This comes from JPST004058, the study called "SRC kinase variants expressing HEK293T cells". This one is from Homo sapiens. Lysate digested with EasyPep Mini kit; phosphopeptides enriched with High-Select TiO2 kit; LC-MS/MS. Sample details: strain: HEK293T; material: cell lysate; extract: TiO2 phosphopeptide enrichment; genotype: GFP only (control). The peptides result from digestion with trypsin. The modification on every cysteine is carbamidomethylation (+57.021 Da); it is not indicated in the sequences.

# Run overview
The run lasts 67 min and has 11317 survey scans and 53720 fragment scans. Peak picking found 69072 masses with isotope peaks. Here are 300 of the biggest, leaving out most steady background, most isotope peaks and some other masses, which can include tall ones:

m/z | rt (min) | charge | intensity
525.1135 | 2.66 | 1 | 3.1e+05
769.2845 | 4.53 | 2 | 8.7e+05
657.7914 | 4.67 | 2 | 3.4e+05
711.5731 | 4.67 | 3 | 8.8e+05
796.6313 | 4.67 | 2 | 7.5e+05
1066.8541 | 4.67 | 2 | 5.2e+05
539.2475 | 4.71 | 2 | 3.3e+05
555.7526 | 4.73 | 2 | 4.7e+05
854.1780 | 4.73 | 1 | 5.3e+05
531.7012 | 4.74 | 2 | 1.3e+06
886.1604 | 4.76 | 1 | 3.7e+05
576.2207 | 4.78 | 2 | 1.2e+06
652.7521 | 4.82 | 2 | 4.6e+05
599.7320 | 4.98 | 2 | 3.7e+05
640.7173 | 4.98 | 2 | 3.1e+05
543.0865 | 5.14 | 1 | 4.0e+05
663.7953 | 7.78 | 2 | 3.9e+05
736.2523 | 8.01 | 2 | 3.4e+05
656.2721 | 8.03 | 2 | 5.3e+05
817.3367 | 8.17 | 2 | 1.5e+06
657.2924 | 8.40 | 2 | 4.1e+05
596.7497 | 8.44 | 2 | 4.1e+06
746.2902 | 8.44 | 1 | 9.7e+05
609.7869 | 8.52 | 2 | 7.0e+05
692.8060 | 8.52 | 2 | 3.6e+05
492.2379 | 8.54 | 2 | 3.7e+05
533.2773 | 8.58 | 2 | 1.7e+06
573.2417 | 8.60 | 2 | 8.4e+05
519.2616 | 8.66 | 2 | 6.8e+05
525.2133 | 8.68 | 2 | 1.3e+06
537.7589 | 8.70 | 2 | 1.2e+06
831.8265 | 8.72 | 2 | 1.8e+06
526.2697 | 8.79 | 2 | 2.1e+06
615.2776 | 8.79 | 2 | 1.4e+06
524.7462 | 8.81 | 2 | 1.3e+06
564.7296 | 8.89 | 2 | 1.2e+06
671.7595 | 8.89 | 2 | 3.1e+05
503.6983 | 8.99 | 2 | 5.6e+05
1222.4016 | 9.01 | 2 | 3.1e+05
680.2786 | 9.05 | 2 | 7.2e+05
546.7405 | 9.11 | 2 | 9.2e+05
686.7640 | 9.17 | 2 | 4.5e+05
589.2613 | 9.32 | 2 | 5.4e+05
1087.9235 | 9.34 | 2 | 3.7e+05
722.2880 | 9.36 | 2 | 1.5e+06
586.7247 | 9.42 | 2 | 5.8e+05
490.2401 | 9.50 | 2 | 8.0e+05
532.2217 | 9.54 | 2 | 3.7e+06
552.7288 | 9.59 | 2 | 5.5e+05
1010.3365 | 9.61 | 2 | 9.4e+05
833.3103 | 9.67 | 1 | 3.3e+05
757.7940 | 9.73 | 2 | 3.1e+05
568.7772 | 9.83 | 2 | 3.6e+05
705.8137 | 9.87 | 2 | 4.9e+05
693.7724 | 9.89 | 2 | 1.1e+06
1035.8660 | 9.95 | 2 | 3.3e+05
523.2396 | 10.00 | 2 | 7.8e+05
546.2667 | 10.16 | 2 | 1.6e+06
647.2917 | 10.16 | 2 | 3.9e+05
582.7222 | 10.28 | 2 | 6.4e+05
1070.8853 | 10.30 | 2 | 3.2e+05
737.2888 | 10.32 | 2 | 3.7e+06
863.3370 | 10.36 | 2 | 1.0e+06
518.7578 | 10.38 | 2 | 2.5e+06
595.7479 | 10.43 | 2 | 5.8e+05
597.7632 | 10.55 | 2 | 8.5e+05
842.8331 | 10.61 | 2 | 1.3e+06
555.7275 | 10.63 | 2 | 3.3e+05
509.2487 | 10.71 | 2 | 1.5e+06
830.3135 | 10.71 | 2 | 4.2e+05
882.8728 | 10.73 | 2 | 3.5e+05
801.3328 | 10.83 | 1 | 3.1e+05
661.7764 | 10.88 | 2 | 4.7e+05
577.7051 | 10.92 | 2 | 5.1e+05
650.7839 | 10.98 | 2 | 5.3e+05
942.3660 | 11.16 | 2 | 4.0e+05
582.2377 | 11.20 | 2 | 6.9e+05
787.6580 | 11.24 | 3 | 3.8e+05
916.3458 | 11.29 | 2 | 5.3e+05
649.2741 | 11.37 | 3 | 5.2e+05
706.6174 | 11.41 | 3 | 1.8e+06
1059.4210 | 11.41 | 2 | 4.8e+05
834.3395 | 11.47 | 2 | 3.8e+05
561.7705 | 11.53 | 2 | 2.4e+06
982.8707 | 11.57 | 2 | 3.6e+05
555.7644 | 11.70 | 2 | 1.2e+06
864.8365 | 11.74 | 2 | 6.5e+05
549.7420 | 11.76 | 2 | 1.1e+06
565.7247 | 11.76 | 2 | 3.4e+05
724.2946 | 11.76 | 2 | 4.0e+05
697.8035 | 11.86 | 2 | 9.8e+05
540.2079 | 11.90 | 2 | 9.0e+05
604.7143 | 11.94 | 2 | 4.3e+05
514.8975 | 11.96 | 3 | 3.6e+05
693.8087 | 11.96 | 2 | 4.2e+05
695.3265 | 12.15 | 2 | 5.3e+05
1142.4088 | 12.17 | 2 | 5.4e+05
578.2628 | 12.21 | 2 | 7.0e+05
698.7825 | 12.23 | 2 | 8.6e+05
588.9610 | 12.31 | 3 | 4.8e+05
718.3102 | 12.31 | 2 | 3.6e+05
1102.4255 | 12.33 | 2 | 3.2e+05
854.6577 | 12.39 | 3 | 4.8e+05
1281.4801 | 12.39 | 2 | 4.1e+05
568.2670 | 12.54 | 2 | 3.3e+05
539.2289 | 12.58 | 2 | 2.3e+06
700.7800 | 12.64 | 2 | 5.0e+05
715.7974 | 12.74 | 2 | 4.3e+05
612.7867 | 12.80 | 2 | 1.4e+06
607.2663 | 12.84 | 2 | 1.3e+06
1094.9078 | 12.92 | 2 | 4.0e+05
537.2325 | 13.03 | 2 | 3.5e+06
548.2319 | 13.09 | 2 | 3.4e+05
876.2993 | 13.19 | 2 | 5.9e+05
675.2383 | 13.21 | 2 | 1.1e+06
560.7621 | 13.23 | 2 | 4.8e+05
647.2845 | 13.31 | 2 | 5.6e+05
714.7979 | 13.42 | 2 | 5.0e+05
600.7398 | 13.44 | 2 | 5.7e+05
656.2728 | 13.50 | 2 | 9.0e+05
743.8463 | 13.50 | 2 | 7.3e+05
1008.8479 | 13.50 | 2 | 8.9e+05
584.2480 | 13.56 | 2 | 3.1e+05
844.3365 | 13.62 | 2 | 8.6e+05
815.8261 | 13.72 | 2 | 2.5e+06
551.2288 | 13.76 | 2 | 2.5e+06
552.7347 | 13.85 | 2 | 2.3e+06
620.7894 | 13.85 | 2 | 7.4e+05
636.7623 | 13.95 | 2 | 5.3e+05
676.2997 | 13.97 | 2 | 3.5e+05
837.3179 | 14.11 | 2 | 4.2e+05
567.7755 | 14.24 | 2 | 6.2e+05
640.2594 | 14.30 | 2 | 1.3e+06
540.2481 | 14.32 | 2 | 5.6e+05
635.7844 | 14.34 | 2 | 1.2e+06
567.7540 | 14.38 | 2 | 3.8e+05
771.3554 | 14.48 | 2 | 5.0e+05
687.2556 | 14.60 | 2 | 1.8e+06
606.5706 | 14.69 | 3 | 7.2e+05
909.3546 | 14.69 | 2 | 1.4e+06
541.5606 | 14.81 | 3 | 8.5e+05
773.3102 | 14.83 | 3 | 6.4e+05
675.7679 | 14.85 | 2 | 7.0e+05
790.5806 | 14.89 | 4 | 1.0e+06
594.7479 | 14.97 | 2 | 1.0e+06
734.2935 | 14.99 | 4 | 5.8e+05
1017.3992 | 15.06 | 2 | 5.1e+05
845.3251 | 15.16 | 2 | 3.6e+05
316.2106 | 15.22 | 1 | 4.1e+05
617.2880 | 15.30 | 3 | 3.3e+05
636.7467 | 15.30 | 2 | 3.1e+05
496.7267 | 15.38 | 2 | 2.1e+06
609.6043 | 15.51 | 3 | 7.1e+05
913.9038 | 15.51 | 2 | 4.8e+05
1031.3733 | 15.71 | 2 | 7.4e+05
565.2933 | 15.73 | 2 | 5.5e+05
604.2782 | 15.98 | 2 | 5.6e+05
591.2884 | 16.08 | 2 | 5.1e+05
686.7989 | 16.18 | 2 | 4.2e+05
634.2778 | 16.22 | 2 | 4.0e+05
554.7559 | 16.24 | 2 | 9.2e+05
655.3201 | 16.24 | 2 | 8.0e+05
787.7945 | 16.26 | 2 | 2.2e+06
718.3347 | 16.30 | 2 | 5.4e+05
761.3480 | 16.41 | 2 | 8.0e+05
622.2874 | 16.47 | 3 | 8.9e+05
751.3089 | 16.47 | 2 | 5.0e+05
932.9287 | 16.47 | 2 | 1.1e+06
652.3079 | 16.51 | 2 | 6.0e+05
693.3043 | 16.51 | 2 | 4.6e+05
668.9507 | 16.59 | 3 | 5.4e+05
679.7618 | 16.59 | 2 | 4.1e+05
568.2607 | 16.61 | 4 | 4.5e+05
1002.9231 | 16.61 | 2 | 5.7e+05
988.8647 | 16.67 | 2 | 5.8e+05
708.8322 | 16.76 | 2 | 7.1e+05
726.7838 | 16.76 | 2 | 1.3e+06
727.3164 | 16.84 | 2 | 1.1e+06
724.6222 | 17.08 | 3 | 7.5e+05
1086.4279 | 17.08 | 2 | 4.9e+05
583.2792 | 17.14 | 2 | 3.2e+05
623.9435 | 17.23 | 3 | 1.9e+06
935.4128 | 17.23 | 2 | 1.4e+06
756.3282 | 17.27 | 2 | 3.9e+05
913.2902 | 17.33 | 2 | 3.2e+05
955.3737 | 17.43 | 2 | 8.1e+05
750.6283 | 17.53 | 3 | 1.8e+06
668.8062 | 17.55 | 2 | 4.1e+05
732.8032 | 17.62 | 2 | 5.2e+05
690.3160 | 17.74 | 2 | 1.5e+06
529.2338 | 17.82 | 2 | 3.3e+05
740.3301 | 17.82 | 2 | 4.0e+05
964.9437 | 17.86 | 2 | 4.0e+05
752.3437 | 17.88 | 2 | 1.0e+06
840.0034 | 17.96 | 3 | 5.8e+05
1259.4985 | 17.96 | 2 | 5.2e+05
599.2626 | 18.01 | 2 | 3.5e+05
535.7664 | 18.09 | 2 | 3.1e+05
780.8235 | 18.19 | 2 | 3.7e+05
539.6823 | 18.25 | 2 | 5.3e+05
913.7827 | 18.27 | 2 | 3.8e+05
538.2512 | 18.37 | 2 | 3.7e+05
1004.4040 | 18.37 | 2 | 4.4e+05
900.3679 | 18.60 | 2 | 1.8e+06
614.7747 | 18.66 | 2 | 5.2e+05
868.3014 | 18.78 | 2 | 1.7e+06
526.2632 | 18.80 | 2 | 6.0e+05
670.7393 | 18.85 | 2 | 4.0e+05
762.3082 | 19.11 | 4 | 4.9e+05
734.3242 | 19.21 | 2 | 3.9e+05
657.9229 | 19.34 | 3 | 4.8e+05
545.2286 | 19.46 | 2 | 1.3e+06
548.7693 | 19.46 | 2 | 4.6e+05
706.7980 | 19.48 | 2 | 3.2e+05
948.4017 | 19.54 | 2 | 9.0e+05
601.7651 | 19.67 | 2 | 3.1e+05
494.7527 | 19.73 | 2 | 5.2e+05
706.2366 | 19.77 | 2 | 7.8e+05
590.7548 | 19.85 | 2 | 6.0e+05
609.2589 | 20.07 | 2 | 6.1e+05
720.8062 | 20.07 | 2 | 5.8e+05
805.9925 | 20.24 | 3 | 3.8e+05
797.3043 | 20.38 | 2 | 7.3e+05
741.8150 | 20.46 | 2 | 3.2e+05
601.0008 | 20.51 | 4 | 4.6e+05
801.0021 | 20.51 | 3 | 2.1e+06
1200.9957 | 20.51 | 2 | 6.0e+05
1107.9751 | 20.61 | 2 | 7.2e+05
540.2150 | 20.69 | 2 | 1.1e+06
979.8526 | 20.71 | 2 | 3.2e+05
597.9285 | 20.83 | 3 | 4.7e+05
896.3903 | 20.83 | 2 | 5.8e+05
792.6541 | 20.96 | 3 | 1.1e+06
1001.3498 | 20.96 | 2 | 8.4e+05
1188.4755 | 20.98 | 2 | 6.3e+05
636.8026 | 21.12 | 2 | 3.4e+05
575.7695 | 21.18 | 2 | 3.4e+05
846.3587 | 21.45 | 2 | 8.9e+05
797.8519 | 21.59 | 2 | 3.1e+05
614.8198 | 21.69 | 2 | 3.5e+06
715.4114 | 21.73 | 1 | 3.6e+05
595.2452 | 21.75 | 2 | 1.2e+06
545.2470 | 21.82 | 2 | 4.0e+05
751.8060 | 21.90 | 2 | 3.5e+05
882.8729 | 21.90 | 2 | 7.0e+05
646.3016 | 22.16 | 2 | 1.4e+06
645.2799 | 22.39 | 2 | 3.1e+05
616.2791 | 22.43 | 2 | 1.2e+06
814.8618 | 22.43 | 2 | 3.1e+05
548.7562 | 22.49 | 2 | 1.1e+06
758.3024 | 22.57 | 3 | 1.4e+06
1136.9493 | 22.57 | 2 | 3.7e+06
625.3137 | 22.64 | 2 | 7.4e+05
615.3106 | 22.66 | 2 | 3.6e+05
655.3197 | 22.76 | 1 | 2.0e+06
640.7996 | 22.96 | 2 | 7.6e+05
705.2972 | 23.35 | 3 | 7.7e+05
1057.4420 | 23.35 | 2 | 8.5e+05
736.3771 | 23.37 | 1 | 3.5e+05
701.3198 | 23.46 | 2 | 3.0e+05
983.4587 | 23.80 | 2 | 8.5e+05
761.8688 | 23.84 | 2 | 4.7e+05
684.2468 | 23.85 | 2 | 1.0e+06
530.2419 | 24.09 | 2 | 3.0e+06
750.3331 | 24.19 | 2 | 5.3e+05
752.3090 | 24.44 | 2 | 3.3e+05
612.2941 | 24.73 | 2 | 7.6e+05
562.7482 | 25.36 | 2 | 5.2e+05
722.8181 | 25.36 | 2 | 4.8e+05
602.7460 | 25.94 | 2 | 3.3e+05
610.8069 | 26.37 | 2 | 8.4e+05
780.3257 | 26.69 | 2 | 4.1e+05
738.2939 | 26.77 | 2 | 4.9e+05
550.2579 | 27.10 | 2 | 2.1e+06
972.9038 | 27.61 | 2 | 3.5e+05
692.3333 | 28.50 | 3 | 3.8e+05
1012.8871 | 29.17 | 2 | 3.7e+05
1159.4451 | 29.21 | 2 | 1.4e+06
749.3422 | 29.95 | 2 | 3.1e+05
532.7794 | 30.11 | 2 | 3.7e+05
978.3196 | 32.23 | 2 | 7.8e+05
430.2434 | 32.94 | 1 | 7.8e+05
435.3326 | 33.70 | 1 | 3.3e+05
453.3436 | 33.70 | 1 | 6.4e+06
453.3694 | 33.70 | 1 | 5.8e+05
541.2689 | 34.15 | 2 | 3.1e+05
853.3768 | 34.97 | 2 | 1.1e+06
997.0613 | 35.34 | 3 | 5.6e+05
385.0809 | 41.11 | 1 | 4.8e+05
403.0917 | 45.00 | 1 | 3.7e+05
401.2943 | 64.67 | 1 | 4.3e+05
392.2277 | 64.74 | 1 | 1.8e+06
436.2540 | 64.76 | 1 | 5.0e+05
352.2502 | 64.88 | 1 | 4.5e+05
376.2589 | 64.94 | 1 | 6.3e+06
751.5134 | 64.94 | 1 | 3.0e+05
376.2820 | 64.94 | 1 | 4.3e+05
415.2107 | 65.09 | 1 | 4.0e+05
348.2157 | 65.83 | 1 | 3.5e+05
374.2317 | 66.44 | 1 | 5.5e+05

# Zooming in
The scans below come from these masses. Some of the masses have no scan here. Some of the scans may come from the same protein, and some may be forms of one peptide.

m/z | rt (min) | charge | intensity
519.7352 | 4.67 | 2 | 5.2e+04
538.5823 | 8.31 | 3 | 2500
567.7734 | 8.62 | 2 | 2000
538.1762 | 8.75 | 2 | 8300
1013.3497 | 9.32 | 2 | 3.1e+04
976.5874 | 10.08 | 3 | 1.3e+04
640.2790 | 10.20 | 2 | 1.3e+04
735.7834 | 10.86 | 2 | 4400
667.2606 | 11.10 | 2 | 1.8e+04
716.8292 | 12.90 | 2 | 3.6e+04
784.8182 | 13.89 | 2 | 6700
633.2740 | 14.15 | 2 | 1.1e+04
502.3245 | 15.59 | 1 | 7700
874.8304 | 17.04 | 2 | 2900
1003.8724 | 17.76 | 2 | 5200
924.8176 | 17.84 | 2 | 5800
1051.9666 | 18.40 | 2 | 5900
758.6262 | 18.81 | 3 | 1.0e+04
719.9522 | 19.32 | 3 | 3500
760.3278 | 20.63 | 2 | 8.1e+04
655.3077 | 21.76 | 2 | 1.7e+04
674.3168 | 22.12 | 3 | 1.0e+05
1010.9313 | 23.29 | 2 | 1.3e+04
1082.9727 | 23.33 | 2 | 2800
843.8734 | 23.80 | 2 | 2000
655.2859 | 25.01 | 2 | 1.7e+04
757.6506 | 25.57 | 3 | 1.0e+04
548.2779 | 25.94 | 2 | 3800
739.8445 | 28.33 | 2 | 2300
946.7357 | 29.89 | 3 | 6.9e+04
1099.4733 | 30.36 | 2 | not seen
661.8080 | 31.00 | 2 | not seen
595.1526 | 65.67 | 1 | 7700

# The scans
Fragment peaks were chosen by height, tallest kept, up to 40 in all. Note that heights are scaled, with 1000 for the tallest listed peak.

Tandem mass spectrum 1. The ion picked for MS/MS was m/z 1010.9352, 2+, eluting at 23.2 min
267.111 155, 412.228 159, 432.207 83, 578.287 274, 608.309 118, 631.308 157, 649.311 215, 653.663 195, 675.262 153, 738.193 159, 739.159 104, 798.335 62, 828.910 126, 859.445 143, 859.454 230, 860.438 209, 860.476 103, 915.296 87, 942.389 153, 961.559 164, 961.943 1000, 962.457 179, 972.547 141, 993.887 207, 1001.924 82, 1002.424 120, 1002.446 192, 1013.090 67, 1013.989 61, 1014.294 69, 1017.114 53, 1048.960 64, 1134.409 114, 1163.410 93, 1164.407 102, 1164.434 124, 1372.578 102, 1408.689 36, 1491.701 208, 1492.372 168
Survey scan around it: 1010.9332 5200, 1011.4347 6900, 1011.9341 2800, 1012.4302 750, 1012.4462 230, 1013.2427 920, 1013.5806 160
Explained peaks: [(961.943, "parent-H3PO4++"), (578.287, "y(5)"), (859.454, "y(8)"), (649.311, "y(6)"), (631.308, "y(6)-H2O"), (267.111, "b(2)"), (942.389, "y(16)++"), (972.547, "y(9)"), (828.910, "y(15)-H3PO4++"), (1002.424, "parent-NH3++"), (432.207, "y(4)-NH3"), (1001.924, "parent-H2O++")]
Candidate: HEEQS(+79.97)NEDIPIAEQSSK
ID confidence: highly likely, 90%

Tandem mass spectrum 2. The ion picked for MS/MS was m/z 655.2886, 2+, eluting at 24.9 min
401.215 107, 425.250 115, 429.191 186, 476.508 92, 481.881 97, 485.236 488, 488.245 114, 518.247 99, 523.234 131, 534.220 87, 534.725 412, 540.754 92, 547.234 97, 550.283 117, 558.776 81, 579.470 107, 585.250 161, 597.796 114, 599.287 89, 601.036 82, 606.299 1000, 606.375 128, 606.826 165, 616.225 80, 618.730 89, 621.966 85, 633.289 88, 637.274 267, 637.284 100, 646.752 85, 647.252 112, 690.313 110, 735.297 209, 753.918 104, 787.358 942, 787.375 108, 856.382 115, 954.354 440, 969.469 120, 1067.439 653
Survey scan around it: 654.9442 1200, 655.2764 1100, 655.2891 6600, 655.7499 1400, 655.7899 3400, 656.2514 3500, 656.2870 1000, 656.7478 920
Explained peaks: [(606.299, "parent-H3PO4++"), (787.358, "y(7)"), (1067.439, "y(9)"), (485.236, "y(9)-H3PO4++"), (954.354, "y(8)"), (735.297, "b(6)"), (969.469, "y(9)-H3PO4"), (856.382, "y(8)-H3PO4"), (488.245, "y(4)"), (690.313, "y(6)"), (401.215, "y(3)"), (534.220, "y(9)++")]
Candidate: LEIS(+79.97)PDSSPER
ID confidence: almost certain, 99%

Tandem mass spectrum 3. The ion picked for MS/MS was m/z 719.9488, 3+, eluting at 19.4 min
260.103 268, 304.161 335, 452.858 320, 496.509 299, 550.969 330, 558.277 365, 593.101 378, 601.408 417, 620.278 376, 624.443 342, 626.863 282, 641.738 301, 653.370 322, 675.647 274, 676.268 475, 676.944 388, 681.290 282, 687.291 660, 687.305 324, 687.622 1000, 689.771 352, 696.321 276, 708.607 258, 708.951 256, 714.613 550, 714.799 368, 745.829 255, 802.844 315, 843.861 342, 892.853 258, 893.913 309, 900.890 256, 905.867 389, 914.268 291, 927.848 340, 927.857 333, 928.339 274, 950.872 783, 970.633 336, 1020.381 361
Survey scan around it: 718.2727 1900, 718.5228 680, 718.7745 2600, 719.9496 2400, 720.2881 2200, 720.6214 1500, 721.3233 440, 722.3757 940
Explained peaks: [(687.622, "parent-H3PO4+++ 13C"), (687.291, "parent-H3PO4+++"), (676.268, "y(16)+++"), (843.861, "y(14)-H3PO4++"), (927.848, "b(15)++"), (304.161, "y(2)"), (260.103, "b(2)"), (892.853, "y(14)++"), (900.890, "y(15)-H3PO4++")]
Candidate: MQNTDDEERPQLS(+79.97)DDER
ID confidence: about even, 45%
Other candidates: MQNT(+79.97)DDEERPQLSDDER - less likely, 15%
The site of the modification is ambiguous.

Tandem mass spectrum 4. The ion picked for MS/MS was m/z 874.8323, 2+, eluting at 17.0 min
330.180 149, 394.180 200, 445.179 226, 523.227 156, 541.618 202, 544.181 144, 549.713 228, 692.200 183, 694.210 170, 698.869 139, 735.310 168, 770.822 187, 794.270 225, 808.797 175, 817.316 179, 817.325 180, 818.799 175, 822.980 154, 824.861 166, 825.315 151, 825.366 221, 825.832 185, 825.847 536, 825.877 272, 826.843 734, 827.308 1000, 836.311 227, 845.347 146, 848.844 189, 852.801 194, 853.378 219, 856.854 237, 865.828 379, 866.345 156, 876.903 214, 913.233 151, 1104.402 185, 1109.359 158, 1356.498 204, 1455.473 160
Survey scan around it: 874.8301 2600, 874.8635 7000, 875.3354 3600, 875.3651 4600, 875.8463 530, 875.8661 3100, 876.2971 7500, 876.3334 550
Explained peaks: [(825.847, "parent-H3PO4++"), (865.828, "parent-H2O++"), (394.180, "y(3)"), (817.316, "y(14)++"), (808.797, "y(14)-NH3++"), (1109.359, "b(10)-H2O"), (523.227, "y(4)"), (913.233, "b(8)")]
Candidate: DGDM(+15.99)HS(+79.97)SSLTVECSK
ID confidence: about even, 60%
Other candidates: DGDM(+15.99)HSS(+79.97)SLTVECSK - less likely, 15%; DGDM(+15.99)HSSS(+79.97)LTVECSK - less likely, 10%
The site of the modification is ambiguous.

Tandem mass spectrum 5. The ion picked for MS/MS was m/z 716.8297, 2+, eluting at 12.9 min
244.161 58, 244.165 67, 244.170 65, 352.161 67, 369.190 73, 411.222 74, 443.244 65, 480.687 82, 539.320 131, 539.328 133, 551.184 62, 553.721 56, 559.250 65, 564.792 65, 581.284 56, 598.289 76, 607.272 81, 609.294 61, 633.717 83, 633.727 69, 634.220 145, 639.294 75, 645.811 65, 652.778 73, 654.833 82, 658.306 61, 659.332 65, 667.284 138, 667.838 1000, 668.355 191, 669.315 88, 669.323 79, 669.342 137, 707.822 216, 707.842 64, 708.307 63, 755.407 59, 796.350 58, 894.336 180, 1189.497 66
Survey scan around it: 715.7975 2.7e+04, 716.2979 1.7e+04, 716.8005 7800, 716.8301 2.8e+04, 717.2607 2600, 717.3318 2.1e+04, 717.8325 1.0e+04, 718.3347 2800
Explained peaks: [(667.838, "parent-H3PO4++"), (707.822, "parent-H2O++"), (668.355, "y(6)"), (894.336, "b(8)"), (539.320, "y(5)"), (652.778, "y(12)++"), (369.190, "b(4)-H3PO4"), (244.165, "y(2)"), (1189.497, "b(11)"), (708.307, "parent-NH3++"), (755.407, "y(7)"), (796.350, "b(8)-H3PO4")]
Candidate: KGNS(+79.97)PNSEPPTPK
ID confidence: highly likely, 85%
Other candidates: KGNSPNS(+79.97)EPPTPK - less likely, 10%
The site of the modification is ambiguous.

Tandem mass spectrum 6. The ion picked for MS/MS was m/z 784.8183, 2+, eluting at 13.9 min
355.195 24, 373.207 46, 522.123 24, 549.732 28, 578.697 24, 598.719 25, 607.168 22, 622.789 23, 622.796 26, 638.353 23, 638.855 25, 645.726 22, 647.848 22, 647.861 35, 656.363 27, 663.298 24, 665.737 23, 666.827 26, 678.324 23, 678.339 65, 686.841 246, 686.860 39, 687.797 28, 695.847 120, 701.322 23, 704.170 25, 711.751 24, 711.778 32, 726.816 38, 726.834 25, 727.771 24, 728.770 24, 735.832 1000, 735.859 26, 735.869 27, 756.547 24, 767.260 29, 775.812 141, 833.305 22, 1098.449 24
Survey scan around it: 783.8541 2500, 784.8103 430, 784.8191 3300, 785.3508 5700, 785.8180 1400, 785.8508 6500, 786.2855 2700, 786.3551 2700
Explained peaks: [(735.832, "parent-H3PO4++"), (775.812, "parent-H2O++"), (373.207, "y(3)"), (711.778, "b(11)++"), (549.732, "b(9)-H3PO4++"), (598.719, "b(9)++"), (355.195, "y(3)-H2O"), (1098.449, "b(9)-H3PO4"), (638.353, "y(6)-H3PO4"), (701.322, "y(11)++"), (833.305, "b(6)")]
Candidate: S(+79.97)RS(+79.97)VSRS(+79.97)PVPEK
ID confidence: less likely, 20%
Other candidates: S(+79.97)RSVS(+79.97)RS(+79.97)PVPEK - less likely, 15%; S(+79.97)RS(+79.97)VS(+79.97)RSPVPEK - less likely, 15%
The site of the modification is ambiguous.

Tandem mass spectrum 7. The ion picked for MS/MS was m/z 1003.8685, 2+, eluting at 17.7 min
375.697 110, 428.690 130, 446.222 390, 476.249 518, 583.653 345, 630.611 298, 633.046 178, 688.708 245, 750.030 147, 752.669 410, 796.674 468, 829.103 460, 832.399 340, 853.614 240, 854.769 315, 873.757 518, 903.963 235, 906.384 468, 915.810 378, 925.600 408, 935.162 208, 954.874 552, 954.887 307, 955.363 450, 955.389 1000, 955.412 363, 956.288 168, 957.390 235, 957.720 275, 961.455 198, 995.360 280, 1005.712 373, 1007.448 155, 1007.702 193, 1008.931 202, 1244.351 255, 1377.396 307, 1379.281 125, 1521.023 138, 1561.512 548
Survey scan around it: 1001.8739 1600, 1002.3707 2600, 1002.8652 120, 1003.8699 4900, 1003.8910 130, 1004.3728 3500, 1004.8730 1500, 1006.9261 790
Explained peaks: [(954.874, "parent-H3PO4++"), (1561.512, "b(14)"), (446.222, "y(4)"), (832.399, "y(8)"), (1377.396, "b(12)"), (995.360, "parent-NH3++"), (1244.351, "b(11)-H2O"), (961.455, "y(9)")]
Candidate: GS(+79.97)ETGSET(+79.97)HESDLAPSDK
ID confidence: less likely, 25%
Other candidates: GSET(+79.97)GSET(+79.97)HESDLAPSDK - less likely, 15%; GSETGS(+79.97)ET(+79.97)HESDLAPSDK - less likely, 5%; GS(+79.97)ETGS(+79.97)ETHESDLAPSDK - less likely, 5%
The site of the modification is ambiguous.

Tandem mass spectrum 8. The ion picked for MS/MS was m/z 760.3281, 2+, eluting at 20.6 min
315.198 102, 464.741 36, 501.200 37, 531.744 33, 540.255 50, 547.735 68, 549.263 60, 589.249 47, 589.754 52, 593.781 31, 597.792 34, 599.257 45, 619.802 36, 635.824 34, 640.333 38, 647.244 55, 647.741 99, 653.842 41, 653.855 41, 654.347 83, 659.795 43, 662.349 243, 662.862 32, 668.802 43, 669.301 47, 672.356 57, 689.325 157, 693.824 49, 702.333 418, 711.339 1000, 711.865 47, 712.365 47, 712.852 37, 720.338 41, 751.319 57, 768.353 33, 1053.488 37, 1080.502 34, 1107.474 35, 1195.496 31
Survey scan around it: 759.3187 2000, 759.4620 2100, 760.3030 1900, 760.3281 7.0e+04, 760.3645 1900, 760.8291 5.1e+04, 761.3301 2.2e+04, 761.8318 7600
Explained peaks: [(711.339, "parent-H3PO4++"), (315.198, "y(3)"), (547.735, "y(9)-H3PO4++"), (751.319, "parent-H2O++"), (647.244, "y(10)++"), (1107.474, "b(9)-H3PO4"), (1195.496, "y(10)-H3PO4")]
Candidate: LITS(+79.97)EEERS(+79.97)PAK
ID confidence: more likely than not, 80%
Other candidates: LIT(+79.97)SEEERS(+79.97)PAK - less likely, 10%
The site of the modification is ambiguous.

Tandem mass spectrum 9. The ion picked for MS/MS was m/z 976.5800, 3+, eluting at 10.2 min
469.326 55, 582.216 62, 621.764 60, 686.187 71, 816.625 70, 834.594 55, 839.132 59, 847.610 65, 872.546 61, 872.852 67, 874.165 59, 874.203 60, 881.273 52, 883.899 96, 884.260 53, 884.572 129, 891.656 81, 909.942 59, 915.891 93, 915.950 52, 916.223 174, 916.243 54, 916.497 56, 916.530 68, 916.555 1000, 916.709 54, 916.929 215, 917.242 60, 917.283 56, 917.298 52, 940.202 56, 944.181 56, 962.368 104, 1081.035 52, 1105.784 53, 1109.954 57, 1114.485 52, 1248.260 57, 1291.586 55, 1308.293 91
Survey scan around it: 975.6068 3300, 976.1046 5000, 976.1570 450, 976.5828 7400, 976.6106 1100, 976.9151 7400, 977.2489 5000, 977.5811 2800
Explained peaks: no ion series assigned
Candidate: no peptide assigned

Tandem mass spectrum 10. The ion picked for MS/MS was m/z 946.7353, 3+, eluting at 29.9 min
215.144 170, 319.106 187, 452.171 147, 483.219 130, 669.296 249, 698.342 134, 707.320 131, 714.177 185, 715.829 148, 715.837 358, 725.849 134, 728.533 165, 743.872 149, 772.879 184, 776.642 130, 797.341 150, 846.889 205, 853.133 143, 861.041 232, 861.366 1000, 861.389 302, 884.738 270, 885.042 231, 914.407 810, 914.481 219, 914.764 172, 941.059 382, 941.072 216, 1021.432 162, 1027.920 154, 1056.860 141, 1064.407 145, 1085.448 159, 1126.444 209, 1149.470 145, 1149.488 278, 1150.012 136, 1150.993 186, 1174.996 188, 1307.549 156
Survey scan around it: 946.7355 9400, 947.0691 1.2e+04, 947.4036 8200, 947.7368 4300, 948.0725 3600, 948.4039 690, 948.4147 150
Explained peaks: [(941.059, "parent-NH3+++"), (1149.488, "y(20)++"), (669.296, "b(8)"), (1021.432, "y(17)++"), (1085.448, "y(18)++"), (797.341, "b(9)"), (452.171, "b(5)-H2O")]
Candidate: ADAPDAGAQSDSELPSY(+79.97)HQNDVSLDR
ID confidence: less likely, 25%
Other candidates: ADAPDAGAQSDS(+79.97)ELPSYHQNDVSLDR - less likely, 10%; ADAPDAGAQS(+79.97)DSELPSYHQNDVSLDR - less likely, 10%; ADAPDAGAQSDSELPSYHQNDVS(+79.97)LDR - less likely, 10%
The site of the modification is ambiguous.

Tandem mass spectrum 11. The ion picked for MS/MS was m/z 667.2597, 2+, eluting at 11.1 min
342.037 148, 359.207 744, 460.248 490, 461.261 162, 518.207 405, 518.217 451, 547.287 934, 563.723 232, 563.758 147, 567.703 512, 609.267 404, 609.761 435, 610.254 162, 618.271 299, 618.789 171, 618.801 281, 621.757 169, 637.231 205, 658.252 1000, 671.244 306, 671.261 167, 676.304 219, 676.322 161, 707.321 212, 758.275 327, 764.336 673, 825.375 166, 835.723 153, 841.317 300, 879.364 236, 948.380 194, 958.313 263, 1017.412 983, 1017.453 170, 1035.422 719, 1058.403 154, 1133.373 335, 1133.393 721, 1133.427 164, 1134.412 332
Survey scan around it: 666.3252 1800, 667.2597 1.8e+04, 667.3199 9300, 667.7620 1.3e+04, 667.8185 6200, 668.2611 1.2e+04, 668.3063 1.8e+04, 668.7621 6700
Explained peaks: [(658.252, "parent-H2O++"), (547.287, "y(5)"), (359.207, "y(3)"), (1133.393, "y(10)"), (1035.422, "y(10)-H3PO4"), (764.336, "y(7)"), (460.248, "y(4)"), (518.207, "y(10)-H3PO4++"), (618.271, "parent-H3PO4++"), (879.364, "y(8)"), (707.321, "y(6)"), (948.380, "y(9)-H3PO4")]
Candidate: TVSS(+79.97)DGCSTPSR
ID confidence: highly likely, 90%
Other candidates: TVS(+79.97)SDGCSTPSR - less likely, 10%
The site of the modification is ambiguous.

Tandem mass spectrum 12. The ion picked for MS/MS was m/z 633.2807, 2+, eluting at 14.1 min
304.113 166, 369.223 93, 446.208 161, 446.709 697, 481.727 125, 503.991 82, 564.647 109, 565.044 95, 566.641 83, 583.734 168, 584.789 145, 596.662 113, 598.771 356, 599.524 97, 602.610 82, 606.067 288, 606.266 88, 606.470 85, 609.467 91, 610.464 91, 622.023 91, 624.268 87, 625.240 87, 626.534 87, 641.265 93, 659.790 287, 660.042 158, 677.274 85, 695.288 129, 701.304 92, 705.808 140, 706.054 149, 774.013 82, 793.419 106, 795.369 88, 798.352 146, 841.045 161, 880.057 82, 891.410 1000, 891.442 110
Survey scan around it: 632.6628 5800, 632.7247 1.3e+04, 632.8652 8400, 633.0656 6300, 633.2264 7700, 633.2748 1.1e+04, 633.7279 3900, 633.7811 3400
Explained peaks: [(891.410, "y(7)"), (304.113, "b(3)"), (446.208, "y(7)++"), (695.288, "y(5)"), (481.727, "y(8)++"), (677.274, "y(5)-H2O")]
Candidate: SSEAPVQS(+79.97)PQR
ID confidence: highly likely, 90%

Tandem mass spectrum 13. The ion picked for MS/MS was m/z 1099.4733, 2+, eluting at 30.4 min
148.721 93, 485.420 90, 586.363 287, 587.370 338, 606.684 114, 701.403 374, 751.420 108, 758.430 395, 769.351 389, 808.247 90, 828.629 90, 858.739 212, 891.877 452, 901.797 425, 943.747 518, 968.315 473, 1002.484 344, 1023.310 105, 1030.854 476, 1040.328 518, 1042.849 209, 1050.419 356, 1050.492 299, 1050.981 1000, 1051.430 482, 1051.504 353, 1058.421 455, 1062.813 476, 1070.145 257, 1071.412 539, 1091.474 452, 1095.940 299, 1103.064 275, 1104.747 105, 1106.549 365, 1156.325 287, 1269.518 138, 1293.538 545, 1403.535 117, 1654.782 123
Explained peaks: [(758.430, "y(8)"), (701.403, "y(7)"), (1002.484, "y(10)"), (1050.492, "parent-H3PO4++"), (586.363, "y(6)")]
Candidate: GVSQTGT(+79.97)PVCEEDGDAGLGIR
ID confidence: less likely, 30%
Other candidates: GVSQT(+79.97)GTPVCEEDGDAGLGIR - less likely, 20%; GVS(+79.97)QTGTPVCEEDGDAGLGIR - less likely, 10%
The site of the modification is ambiguous.

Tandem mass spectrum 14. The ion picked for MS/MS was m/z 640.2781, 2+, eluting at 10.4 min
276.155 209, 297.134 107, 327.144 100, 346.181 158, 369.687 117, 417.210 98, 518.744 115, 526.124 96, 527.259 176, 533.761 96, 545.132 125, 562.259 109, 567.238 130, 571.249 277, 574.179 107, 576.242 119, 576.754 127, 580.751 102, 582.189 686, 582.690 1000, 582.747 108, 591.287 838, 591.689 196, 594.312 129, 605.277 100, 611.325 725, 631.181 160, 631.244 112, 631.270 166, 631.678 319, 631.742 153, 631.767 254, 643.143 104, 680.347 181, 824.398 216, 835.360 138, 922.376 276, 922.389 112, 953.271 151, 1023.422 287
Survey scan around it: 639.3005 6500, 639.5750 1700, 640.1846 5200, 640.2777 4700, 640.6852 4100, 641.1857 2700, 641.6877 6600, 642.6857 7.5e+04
Explained peaks: [(591.287, "parent-H3PO4++"), (611.325, "y(6)"), (1023.422, "y(10)"), (571.249, "b(8)-H3PO4"), (922.376, "y(9)"), (631.767, "parent-NH3++"), (824.398, "y(9)-H3PO4"), (680.347, "y(7)-H3PO4"), (527.259, "y(12)-H3PO4++"), (631.270, "parent-H2O++"), (346.181, "y(3)"), (567.238, "y(12)-H2O++"), (576.242, "y(12)++")]
Candidate: GAGATSGS(+79.97)PPAGRN
ID confidence: highly likely, 90%
Other candidates: GAGATS(+79.97)GSPPAGRN - less likely, 5%
The site of the modification is ambiguous.

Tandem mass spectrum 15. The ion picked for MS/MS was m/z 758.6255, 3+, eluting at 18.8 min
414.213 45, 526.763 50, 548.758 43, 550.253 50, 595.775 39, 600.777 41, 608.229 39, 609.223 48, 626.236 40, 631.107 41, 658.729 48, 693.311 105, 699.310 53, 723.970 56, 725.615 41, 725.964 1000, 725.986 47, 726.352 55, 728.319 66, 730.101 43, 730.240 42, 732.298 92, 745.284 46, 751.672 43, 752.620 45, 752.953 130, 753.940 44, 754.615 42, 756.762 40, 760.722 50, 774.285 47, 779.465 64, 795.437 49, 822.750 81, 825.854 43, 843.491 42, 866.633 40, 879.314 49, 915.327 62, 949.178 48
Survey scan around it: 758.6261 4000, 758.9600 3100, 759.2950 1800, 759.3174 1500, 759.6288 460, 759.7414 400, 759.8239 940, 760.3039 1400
Explained peaks: [(725.964, "parent-H3PO4+++"), (752.953, "parent-NH3+++"), (699.310, "b(7)"), (752.620, "parent-H2O+++"), (825.854, "b(16)-H3PO4++")]
Candidate: (-17.03)-QRGSETGSETHES(+79.97)DLAPS(+79.97)DK
ID confidence: less likely, 20%
Other candidates: (-17.03)-QRGSETGS(+79.97)ETHESDLAPS(+79.97)DK - less likely, 5%; (-17.03)-QRGS(+79.97)ETGSETHESDLAPS(+79.97)DK - less likely, 5%; (-17.03)-QRGSETGS(+79.97)ETHES(+79.97)DLAPSDK - less likely, 5%
The site of the modification is ambiguous.

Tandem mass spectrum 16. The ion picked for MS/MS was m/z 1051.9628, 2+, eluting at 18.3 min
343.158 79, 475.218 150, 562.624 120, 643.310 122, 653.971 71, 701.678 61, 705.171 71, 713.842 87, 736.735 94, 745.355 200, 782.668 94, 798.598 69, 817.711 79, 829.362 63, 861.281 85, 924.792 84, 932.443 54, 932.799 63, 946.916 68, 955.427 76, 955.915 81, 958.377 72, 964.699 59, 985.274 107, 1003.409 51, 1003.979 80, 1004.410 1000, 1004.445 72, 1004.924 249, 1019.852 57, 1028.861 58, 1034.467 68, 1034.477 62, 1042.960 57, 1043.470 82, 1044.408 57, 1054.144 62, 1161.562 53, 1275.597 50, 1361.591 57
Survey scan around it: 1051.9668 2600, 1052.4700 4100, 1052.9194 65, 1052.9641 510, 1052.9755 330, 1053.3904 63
Explained peaks: [(475.218, "b(5)"), (643.310, "b(7)"), (1043.470, "parent-NH3++"), (1042.960, "parent-H2O++"), (1003.409, "y(9)")]
Candidate: SNVSSPATPTASSSSSTT(+79.97)PTR
ID confidence: less likely, 20%
Other candidates: SNVSSPATPTASSSSS(+79.97)TTPTR - less likely, 10%; SNVSSPATPTASSSS(+79.97)STTPTR - less likely, 10%; SNVSSPATPTASSS(+79.97)SSTTPTR - less likely, 5%
The site of the modification is ambiguous.

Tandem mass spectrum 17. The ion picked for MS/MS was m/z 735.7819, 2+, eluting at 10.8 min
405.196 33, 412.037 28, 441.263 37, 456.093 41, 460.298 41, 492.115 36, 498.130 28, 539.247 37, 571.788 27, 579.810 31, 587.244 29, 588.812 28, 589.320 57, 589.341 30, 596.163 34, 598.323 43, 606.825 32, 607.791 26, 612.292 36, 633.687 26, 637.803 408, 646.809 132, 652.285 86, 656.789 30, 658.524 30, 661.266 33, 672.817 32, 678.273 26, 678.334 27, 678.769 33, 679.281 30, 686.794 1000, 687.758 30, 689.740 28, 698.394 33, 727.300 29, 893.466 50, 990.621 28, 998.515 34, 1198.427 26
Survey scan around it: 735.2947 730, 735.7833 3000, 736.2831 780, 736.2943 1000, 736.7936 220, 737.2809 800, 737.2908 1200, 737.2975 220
Explained peaks: [(686.794, "parent-H3PO4++"), (652.285, "y(10)++"), (539.247, "y(9)-H3PO4++"), (498.130, "b(8)-NH3++")]
Candidate: S(+79.97)KS(+79.97)PAS(+79.97)VDRQR
ID confidence: about even, 60%

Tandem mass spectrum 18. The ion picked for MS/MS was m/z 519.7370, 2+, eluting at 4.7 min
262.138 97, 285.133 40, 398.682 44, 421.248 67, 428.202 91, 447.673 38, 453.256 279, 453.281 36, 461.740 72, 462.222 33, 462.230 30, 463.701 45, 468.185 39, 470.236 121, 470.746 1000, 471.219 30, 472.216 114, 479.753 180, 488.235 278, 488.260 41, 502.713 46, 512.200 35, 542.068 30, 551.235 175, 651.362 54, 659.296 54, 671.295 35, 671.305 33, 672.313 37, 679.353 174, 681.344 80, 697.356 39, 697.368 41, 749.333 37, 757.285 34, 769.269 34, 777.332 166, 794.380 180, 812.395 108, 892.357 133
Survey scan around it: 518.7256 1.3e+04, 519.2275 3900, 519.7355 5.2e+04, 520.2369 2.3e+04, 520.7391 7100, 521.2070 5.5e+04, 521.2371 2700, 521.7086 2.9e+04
Explained peaks: [(470.746, "parent-H3PO4++"), (453.256, "b(4)-H3PO4"), (488.235, "y(4)"), (794.380, "b(7)-H3PO4"), (551.235, "b(4)"), (679.353, "b(6)-H3PO4"), (777.332, "b(6)"), (892.357, "b(7)"), (262.138, "y(2)"), (749.333, "a(6)"), (671.295, "y(6)-H3PO4"), (769.269, "y(6)")]
Candidate: LRNS(+79.97)PEDK
ID confidence: highly likely, 95%

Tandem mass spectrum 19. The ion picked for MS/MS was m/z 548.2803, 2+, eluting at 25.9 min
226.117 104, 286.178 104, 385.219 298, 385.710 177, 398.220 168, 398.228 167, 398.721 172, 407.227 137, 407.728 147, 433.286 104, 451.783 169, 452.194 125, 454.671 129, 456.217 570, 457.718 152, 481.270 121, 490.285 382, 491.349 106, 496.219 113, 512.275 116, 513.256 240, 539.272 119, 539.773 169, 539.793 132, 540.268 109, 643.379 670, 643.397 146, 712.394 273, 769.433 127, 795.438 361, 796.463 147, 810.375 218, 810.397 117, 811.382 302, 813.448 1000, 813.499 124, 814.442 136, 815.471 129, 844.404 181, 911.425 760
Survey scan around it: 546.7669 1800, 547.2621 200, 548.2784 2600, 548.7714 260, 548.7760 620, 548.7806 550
Explained peaks: [(813.448, "y(9)-H3PO4"), (911.425, "y(9)"), (643.379, "y(7)"), (456.217, "y(9)++"), (712.394, "y(8)-H3PO4"), (810.375, "y(8)"), (844.404, "b(9)-H2O"), (407.227, "y(9)-H3PO4++"), (539.272, "parent-H2O++"), (286.178, "b(3)")]
Candidate: AITS(+79.97)PLAAGSK
ID confidence: about even, 50%

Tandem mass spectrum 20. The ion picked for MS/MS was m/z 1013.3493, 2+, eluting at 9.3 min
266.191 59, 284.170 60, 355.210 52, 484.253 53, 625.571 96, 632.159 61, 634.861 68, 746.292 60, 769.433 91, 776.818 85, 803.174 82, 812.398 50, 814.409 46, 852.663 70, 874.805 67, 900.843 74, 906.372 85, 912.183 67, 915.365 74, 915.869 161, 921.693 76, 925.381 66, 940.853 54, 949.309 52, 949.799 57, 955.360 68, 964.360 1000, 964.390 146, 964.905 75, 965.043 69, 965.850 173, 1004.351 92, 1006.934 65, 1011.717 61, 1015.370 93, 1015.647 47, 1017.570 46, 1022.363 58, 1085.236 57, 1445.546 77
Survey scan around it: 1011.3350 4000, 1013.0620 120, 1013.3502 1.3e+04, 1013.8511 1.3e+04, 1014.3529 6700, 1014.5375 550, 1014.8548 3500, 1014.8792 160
Explained peaks: [(964.360, "parent-H3PO4++"), (1004.351, "parent-H2O++"), (632.159, "b(5)"), (284.170, "y(2)"), (1085.236, "b(10)"), (484.253, "y(4)"), (355.210, "y(3)"), (812.398, "y(7)")]
Candidate: Y(+79.97)DEGSGGS(+79.97)GDEGRDEAHK
ID confidence: more likely than not, 80%
Other candidates: YDEGS(+79.97)GGS(+79.97)GDEGRDEAHK - less likely, 5%
The site of the modification is ambiguous.

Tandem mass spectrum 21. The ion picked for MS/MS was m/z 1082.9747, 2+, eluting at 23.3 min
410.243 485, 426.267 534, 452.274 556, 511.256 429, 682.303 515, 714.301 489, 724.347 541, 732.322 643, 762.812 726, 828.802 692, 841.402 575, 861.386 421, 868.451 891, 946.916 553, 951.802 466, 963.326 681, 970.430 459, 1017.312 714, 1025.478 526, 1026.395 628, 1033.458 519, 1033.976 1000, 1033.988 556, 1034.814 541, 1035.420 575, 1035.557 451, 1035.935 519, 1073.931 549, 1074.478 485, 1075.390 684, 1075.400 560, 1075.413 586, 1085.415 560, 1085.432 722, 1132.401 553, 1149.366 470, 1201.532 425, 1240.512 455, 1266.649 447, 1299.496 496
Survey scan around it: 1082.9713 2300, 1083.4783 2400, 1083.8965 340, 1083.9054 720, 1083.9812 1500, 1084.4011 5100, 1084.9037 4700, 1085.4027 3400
Explained peaks: [(732.322, "y(6)"), (1033.988, "parent-H3PO4++"), (426.267, "b(5)"), (714.301, "y(6)-H2O"), (1074.478, "parent-NH3++"), (1035.557, "b(11)"), (1266.649, "b(14)")]
Candidate: LIAGAESPQPASGSS(+79.97)PSEEDR
ID confidence: about even, 40%
Other candidates: LIAGAESPQPASGS(+79.97)SPSEEDR - less likely, 10%
The site of the modification is ambiguous.

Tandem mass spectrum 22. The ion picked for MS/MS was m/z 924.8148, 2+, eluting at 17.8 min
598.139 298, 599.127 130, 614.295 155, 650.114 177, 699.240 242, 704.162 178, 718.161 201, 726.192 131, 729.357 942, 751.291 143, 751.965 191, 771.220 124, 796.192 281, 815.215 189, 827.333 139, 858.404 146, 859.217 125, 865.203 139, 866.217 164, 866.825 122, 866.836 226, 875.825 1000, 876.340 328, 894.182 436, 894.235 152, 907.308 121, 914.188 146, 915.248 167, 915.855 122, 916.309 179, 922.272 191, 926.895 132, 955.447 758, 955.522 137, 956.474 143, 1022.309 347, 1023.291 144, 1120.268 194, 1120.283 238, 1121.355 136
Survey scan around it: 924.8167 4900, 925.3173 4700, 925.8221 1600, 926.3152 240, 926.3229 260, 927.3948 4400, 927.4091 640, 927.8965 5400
Explained peaks: [(875.825, "parent-H3PO4++"), (729.357, "y(6)"), (955.447, "y(8)"), (894.182, "b(7)"), (1022.309, "b(9)-H3PO4"), (598.139, "b(5)"), (796.192, "b(7)-H3PO4"), (1120.268, "b(9)"), (916.309, "parent-NH3++"), (614.295, "y(5)-H2O"), (858.404, "y(7)")]
Candidate: AEDS(+79.97)DS(+79.97)EPEPEDNVR
ID confidence: highly likely, 90%

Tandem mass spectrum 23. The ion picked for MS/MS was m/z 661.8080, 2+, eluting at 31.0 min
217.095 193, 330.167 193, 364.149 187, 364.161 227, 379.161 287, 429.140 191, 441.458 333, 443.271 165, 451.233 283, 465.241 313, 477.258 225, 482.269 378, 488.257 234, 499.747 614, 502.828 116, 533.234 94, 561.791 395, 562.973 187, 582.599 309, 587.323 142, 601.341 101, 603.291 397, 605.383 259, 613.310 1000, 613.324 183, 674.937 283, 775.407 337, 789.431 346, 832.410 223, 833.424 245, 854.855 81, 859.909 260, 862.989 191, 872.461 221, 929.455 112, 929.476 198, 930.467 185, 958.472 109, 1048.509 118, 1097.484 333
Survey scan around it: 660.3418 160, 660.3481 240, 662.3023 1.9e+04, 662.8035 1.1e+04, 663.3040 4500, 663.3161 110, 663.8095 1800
Explained peaks: no ion series assigned
Candidate: no peptide assigned

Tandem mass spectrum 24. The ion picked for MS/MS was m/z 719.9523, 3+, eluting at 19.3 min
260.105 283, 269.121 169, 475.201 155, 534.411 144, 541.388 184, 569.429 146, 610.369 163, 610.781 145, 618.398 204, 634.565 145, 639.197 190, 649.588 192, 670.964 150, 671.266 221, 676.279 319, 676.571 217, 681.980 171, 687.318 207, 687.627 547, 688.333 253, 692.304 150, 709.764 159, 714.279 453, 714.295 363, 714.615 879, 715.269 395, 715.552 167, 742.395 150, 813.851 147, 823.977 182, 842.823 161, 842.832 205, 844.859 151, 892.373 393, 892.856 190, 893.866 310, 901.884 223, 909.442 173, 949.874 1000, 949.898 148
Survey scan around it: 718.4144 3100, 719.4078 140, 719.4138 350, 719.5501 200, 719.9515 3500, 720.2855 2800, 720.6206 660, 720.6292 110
Explained peaks: [(949.874, "y(15)++"), (714.615, "parent-NH3+++ 13C"), (714.279, "parent-NH3+++"), (260.105, "b(2)"), (892.856, "y(14)++"), (475.201, "b(4)")]
Candidate: MQNTDDEERPQLS(+79.97)DDER
ID confidence: about even, 40%
Other candidates: MQNT(+79.97)DDEERPQLSDDER - less likely, 20%
The site of the modification is ambiguous.

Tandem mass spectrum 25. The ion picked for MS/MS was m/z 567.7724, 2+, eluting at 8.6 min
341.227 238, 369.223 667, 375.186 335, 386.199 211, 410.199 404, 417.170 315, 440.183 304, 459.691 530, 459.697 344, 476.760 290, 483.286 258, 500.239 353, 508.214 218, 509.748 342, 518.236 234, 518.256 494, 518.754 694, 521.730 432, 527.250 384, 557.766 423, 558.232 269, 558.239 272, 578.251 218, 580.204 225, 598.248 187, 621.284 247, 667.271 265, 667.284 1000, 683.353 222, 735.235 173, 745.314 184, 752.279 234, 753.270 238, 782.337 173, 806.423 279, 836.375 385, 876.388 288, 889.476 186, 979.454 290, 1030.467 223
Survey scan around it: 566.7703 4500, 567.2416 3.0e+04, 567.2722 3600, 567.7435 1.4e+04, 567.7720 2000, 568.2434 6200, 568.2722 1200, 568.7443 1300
Explained peaks: [(836.375, "y(9)"), (621.284, "y(6)"), (386.199, "b(5)")]
Candidate: GVAASAGSSGENK
ID confidence: highly likely, 90%

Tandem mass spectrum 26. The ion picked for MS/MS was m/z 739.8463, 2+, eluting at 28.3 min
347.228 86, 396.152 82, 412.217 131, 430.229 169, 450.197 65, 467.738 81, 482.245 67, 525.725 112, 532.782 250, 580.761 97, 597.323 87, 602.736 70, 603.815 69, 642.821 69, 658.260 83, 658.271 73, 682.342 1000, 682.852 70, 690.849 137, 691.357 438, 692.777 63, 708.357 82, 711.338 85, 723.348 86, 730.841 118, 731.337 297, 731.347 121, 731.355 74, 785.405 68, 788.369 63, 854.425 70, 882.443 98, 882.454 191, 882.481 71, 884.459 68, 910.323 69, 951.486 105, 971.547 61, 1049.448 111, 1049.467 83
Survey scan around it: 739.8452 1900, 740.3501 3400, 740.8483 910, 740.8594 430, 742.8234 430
Explained peaks: [(532.782, "y(10)-H3PO4++"), (882.454, "y(8)"), (430.229, "b(4)"), (690.849, "parent-H3PO4++"), (412.217, "b(4)-H2O"), (731.347, "parent-H2O++ 13C"), (730.841, "parent-H2O++"), (1049.448, "y(9)"), (597.323, "y(5)"), (347.228, "y(3)"), (785.405, "y(7)")]
Candidate: QSTIS(+79.97)PSTSYSLK
ID confidence: almost certain, 99%

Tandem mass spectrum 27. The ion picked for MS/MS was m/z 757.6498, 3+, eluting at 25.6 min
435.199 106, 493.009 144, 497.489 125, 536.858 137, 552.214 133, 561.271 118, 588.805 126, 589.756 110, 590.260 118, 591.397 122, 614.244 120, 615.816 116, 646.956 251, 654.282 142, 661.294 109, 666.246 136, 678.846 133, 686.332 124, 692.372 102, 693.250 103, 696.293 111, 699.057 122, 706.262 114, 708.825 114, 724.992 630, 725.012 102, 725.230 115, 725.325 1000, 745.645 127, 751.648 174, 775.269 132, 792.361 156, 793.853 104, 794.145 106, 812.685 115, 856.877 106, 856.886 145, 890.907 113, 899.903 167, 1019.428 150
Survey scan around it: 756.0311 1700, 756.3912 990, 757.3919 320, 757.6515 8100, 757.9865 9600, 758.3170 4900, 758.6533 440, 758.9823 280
Explained peaks: [(725.325, "parent-H3PO4+++ 13C"), (724.992, "parent-H3PO4+++"), (751.648, "parent-H2O+++"), (899.903, "y(16)++"), (792.361, "y(14)++"), (775.269, "b(7)"), (590.260, "b(6)-H3PO4"), (890.907, "y(16)-H2O++"), (589.756, "b(11)-H3PO4++")]
Candidate: S(+79.97)FSASQSTDREGAS(+79.97)PVTEVR
ID confidence: less likely, 30%
Other candidates: SFS(+79.97)ASQSTDREGAS(+79.97)PVTEVR - less likely, 15%; SFSAS(+79.97)QSTDREGAS(+79.97)PVTEVR - less likely, 5%
The site of the modification is ambiguous.

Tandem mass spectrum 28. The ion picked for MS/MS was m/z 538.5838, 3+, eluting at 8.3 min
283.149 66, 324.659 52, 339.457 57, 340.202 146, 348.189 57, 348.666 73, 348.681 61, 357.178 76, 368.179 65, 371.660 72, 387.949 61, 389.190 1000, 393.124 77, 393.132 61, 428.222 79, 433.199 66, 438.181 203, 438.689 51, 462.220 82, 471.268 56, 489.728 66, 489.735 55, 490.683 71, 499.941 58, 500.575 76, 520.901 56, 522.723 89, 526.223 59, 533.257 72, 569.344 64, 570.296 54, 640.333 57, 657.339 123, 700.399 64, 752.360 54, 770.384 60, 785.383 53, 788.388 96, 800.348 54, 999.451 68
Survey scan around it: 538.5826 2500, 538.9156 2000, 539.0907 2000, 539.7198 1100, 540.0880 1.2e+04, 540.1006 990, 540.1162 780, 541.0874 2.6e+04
Explained peaks: [(657.339, "b(7)"), (788.388, "y(8)-H3PO4"), (522.723, "y(10)++"), (428.222, "b(4)"), (371.660, "y(6)++"), (570.296, "b(6)"), (785.383, "b(9)")]
Candidate: DRGVAASAGSS(+79.97)GENKK
ID confidence: more likely than not, 65%
Other candidates: DRGVAASAGS(+79.97)SGENKK - less likely, 25%
The site of the modification is ambiguous.

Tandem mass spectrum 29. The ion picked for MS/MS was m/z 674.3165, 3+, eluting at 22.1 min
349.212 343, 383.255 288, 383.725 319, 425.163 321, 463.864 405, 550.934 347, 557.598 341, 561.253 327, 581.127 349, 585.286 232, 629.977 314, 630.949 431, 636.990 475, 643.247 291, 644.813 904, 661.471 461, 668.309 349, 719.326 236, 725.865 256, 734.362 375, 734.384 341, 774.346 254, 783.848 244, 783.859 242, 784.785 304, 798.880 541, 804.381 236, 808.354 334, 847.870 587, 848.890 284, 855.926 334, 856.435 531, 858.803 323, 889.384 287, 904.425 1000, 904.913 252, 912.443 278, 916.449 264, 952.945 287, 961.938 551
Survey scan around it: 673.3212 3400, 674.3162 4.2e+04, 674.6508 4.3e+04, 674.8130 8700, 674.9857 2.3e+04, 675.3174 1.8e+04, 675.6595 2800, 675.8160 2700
Explained peaks: [(904.425, "y(17)++"), (847.870, "y(16)++"), (798.880, "y(16)-H3PO4++"), (734.362, "y(15)-H3PO4++"), (668.309, "parent-H2O+++"), (889.384, "b(17)++"), (912.443, "y(18)-H3PO4++"), (774.346, "y(15)-H2O++"), (585.286, "b(5)")]
Candidate: VNLEESSGVENS(+79.97)PAGARPK
ID confidence: more likely than not, 80%

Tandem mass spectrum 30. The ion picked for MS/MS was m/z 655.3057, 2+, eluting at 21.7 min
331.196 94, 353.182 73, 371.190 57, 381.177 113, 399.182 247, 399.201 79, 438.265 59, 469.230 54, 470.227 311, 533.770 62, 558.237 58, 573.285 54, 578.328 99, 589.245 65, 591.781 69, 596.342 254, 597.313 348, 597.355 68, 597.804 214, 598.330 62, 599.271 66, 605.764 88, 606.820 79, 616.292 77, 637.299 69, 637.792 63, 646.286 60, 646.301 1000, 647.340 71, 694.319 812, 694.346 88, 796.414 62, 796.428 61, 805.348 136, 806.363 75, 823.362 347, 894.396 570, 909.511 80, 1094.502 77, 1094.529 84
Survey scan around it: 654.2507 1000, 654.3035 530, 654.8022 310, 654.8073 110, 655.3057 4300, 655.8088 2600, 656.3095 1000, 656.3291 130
Explained peaks: [(646.301, "parent-H2O++"), (694.319, "y(6)"), (894.396, "y(8)"), (823.362, "y(7)"), (470.227, "b(5)-NH3"), (596.342, "y(6)-H3PO4"), (399.182, "b(4)-NH3"), (805.348, "y(7)-H2O"), (331.196, "y(3)"), (909.511, "y(9)-H3PO4"), (1094.502, "y(10)"), (616.292, "b(6)"), (599.271, "b(6)-NH3"), (796.414, "y(8)-H3PO4")]
Candidate: QSSLAEPVS(+79.97)PSK
ID confidence: highly likely, 95%

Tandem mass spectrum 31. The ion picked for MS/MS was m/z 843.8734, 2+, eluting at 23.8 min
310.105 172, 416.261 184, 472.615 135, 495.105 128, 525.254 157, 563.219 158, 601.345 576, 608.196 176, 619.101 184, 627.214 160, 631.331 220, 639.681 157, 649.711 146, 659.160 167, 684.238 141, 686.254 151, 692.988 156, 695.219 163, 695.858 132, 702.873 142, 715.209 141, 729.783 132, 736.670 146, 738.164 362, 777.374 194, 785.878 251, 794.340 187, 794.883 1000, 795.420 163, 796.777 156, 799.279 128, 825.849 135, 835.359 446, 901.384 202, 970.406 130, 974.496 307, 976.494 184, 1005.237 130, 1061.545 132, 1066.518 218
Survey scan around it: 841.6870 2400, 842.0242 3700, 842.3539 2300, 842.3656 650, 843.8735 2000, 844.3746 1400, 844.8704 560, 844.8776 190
Explained peaks: [(794.883, "parent-H3PO4++"), (601.345, "y(6)"), (835.359, "parent-NH3++"), (974.496, "y(10)"), (631.331, "y(13)++"), (901.384, "b(9)-H3PO4"), (416.261, "y(3)"), (608.196, "b(5)-H2O"), (695.219, "b(6)-H2O"), (695.858, "y(14)++"), (1061.545, "y(11)"), (495.105, "b(4)-H2O")]
Candidate: S(+79.97)EESLSSQASGAGLQR
ID confidence: more likely than not, 75%
Other candidates: SEES(+79.97)LSSQASGAGLQR - less likely, 15%
The site of the modification is ambiguous.

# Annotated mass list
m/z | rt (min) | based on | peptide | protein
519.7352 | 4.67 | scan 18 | LRNS(+79.97)PEDK | EIF4EBP1
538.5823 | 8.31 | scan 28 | DRGVAASAGSS(+79.97)GENKK (site uncertain) | RFC4
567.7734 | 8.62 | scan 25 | GVAASAGSSGENK | RFC4
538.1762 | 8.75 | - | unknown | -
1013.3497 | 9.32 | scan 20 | Y(+79.97)DEGSGGS(+79.97)GDEGRDEAHK (site uncertain) | RECQL5
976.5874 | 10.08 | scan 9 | unknown | -
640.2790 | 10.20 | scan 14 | GAGATSGS(+79.97)PPAGRN (site uncertain) | MGMT
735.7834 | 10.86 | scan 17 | S(+79.97)KS(+79.97)PAS(+79.97)VDRQR (uncertain) | SRSF5, if the peptide is right
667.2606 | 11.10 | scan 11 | TVSS(+79.97)DGCSTPSR (site uncertain) | TP53BP1
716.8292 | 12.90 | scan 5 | KGNS(+79.97)PNSEPPTPK (site uncertain) | PRRC2A
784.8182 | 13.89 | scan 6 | S(+79.97)RS(+79.97)VSRS(+79.97)PVPEK (only a guess) | SRSF5, if the peptide is right
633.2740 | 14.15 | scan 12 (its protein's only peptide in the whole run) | SSEAPVQS(+79.97)PQR | ANKRD27 (rests on one peptide)
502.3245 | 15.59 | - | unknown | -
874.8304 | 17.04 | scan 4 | DGDM(+15.99)HS(+79.97)SSLTVECSK (site uncertain) | TP53BP1
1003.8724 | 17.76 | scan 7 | GS(+79.97)ETGSET(+79.97)HESDLAPSDK (only a guess) | PRRC2A, if the peptide is right
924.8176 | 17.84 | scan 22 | AEDS(+79.97)DS(+79.97)EPEPEDNVR | XRN2
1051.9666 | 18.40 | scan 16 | SNVSSPATPTASSSSSTT(+79.97)PTR (only a guess) | TP53BP1, if the peptide is right
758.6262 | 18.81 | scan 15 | (-17.03)-QRGSETGSETHES(+79.97)DLAPS(+79.97)DK (only a guess) | PRRC2A, if the peptide is right
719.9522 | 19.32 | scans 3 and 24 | MQNTDDEERPQLS(+79.97)DDER (only a guess) | LEO1, if the peptide is right
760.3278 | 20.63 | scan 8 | LITS(+79.97)EEERS(+79.97)PAK (site uncertain) | TP53BP1
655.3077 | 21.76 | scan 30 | QSSLAEPVS(+79.97)PSK | AKAP10
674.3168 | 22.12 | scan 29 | VNLEESSGVENS(+79.97)PAGARPK (uncertain) | SCFD1, if the peptide is right
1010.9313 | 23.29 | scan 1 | HEEQS(+79.97)NEDIPIAEQSSK | TP53BP1
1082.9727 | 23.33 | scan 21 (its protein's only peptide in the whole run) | LIAGAESPQPASGSS(+79.97)PSEEDR (only a guess) | PRKCE, if the peptide is right (rests on one peptide)
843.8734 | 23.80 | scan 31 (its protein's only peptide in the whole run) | S(+79.97)EESLSSQASGAGLQR (site uncertain) | ARHGAP33 (rests on one peptide)
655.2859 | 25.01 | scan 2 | LEIS(+79.97)PDSSPER | PKP2
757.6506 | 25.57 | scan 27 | S(+79.97)FSASQSTDREGAS(+79.97)PVTEVR (only a guess) | ZBTB21, if the peptide is right
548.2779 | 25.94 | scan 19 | AITS(+79.97)PLAAGSK (uncertain) | HMGXB4, if the peptide is right
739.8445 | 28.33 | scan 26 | QSTIS(+79.97)PSTSYSLK | MGA
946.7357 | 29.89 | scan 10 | ADAPDAGAQSDSELPSY(+79.97)HQNDVSLDR (only a guess) | GBF1, if the peptide is right
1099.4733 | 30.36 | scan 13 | GVSQTGT(+79.97)PVCEEDGDAGLGIR (only a guess) | TP53BP1, if the peptide is right
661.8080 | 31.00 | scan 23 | unknown | -
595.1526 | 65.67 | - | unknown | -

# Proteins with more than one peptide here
- Scans 1, 4, 8 and 11: 4 peptides of TP53-binding protein 1 (TP53BP1, Q12888). These scans cover residues 218-234, 313-324, 477-491 and 1670-1681 of its 1972 residues. Scans 13 and 16 may belong here too.
- Scans 25 and 28: 2 peptides of Replication factor C subunit 4 (RFC4, P35249). These scans cover residues 19-34 of its 363 residues.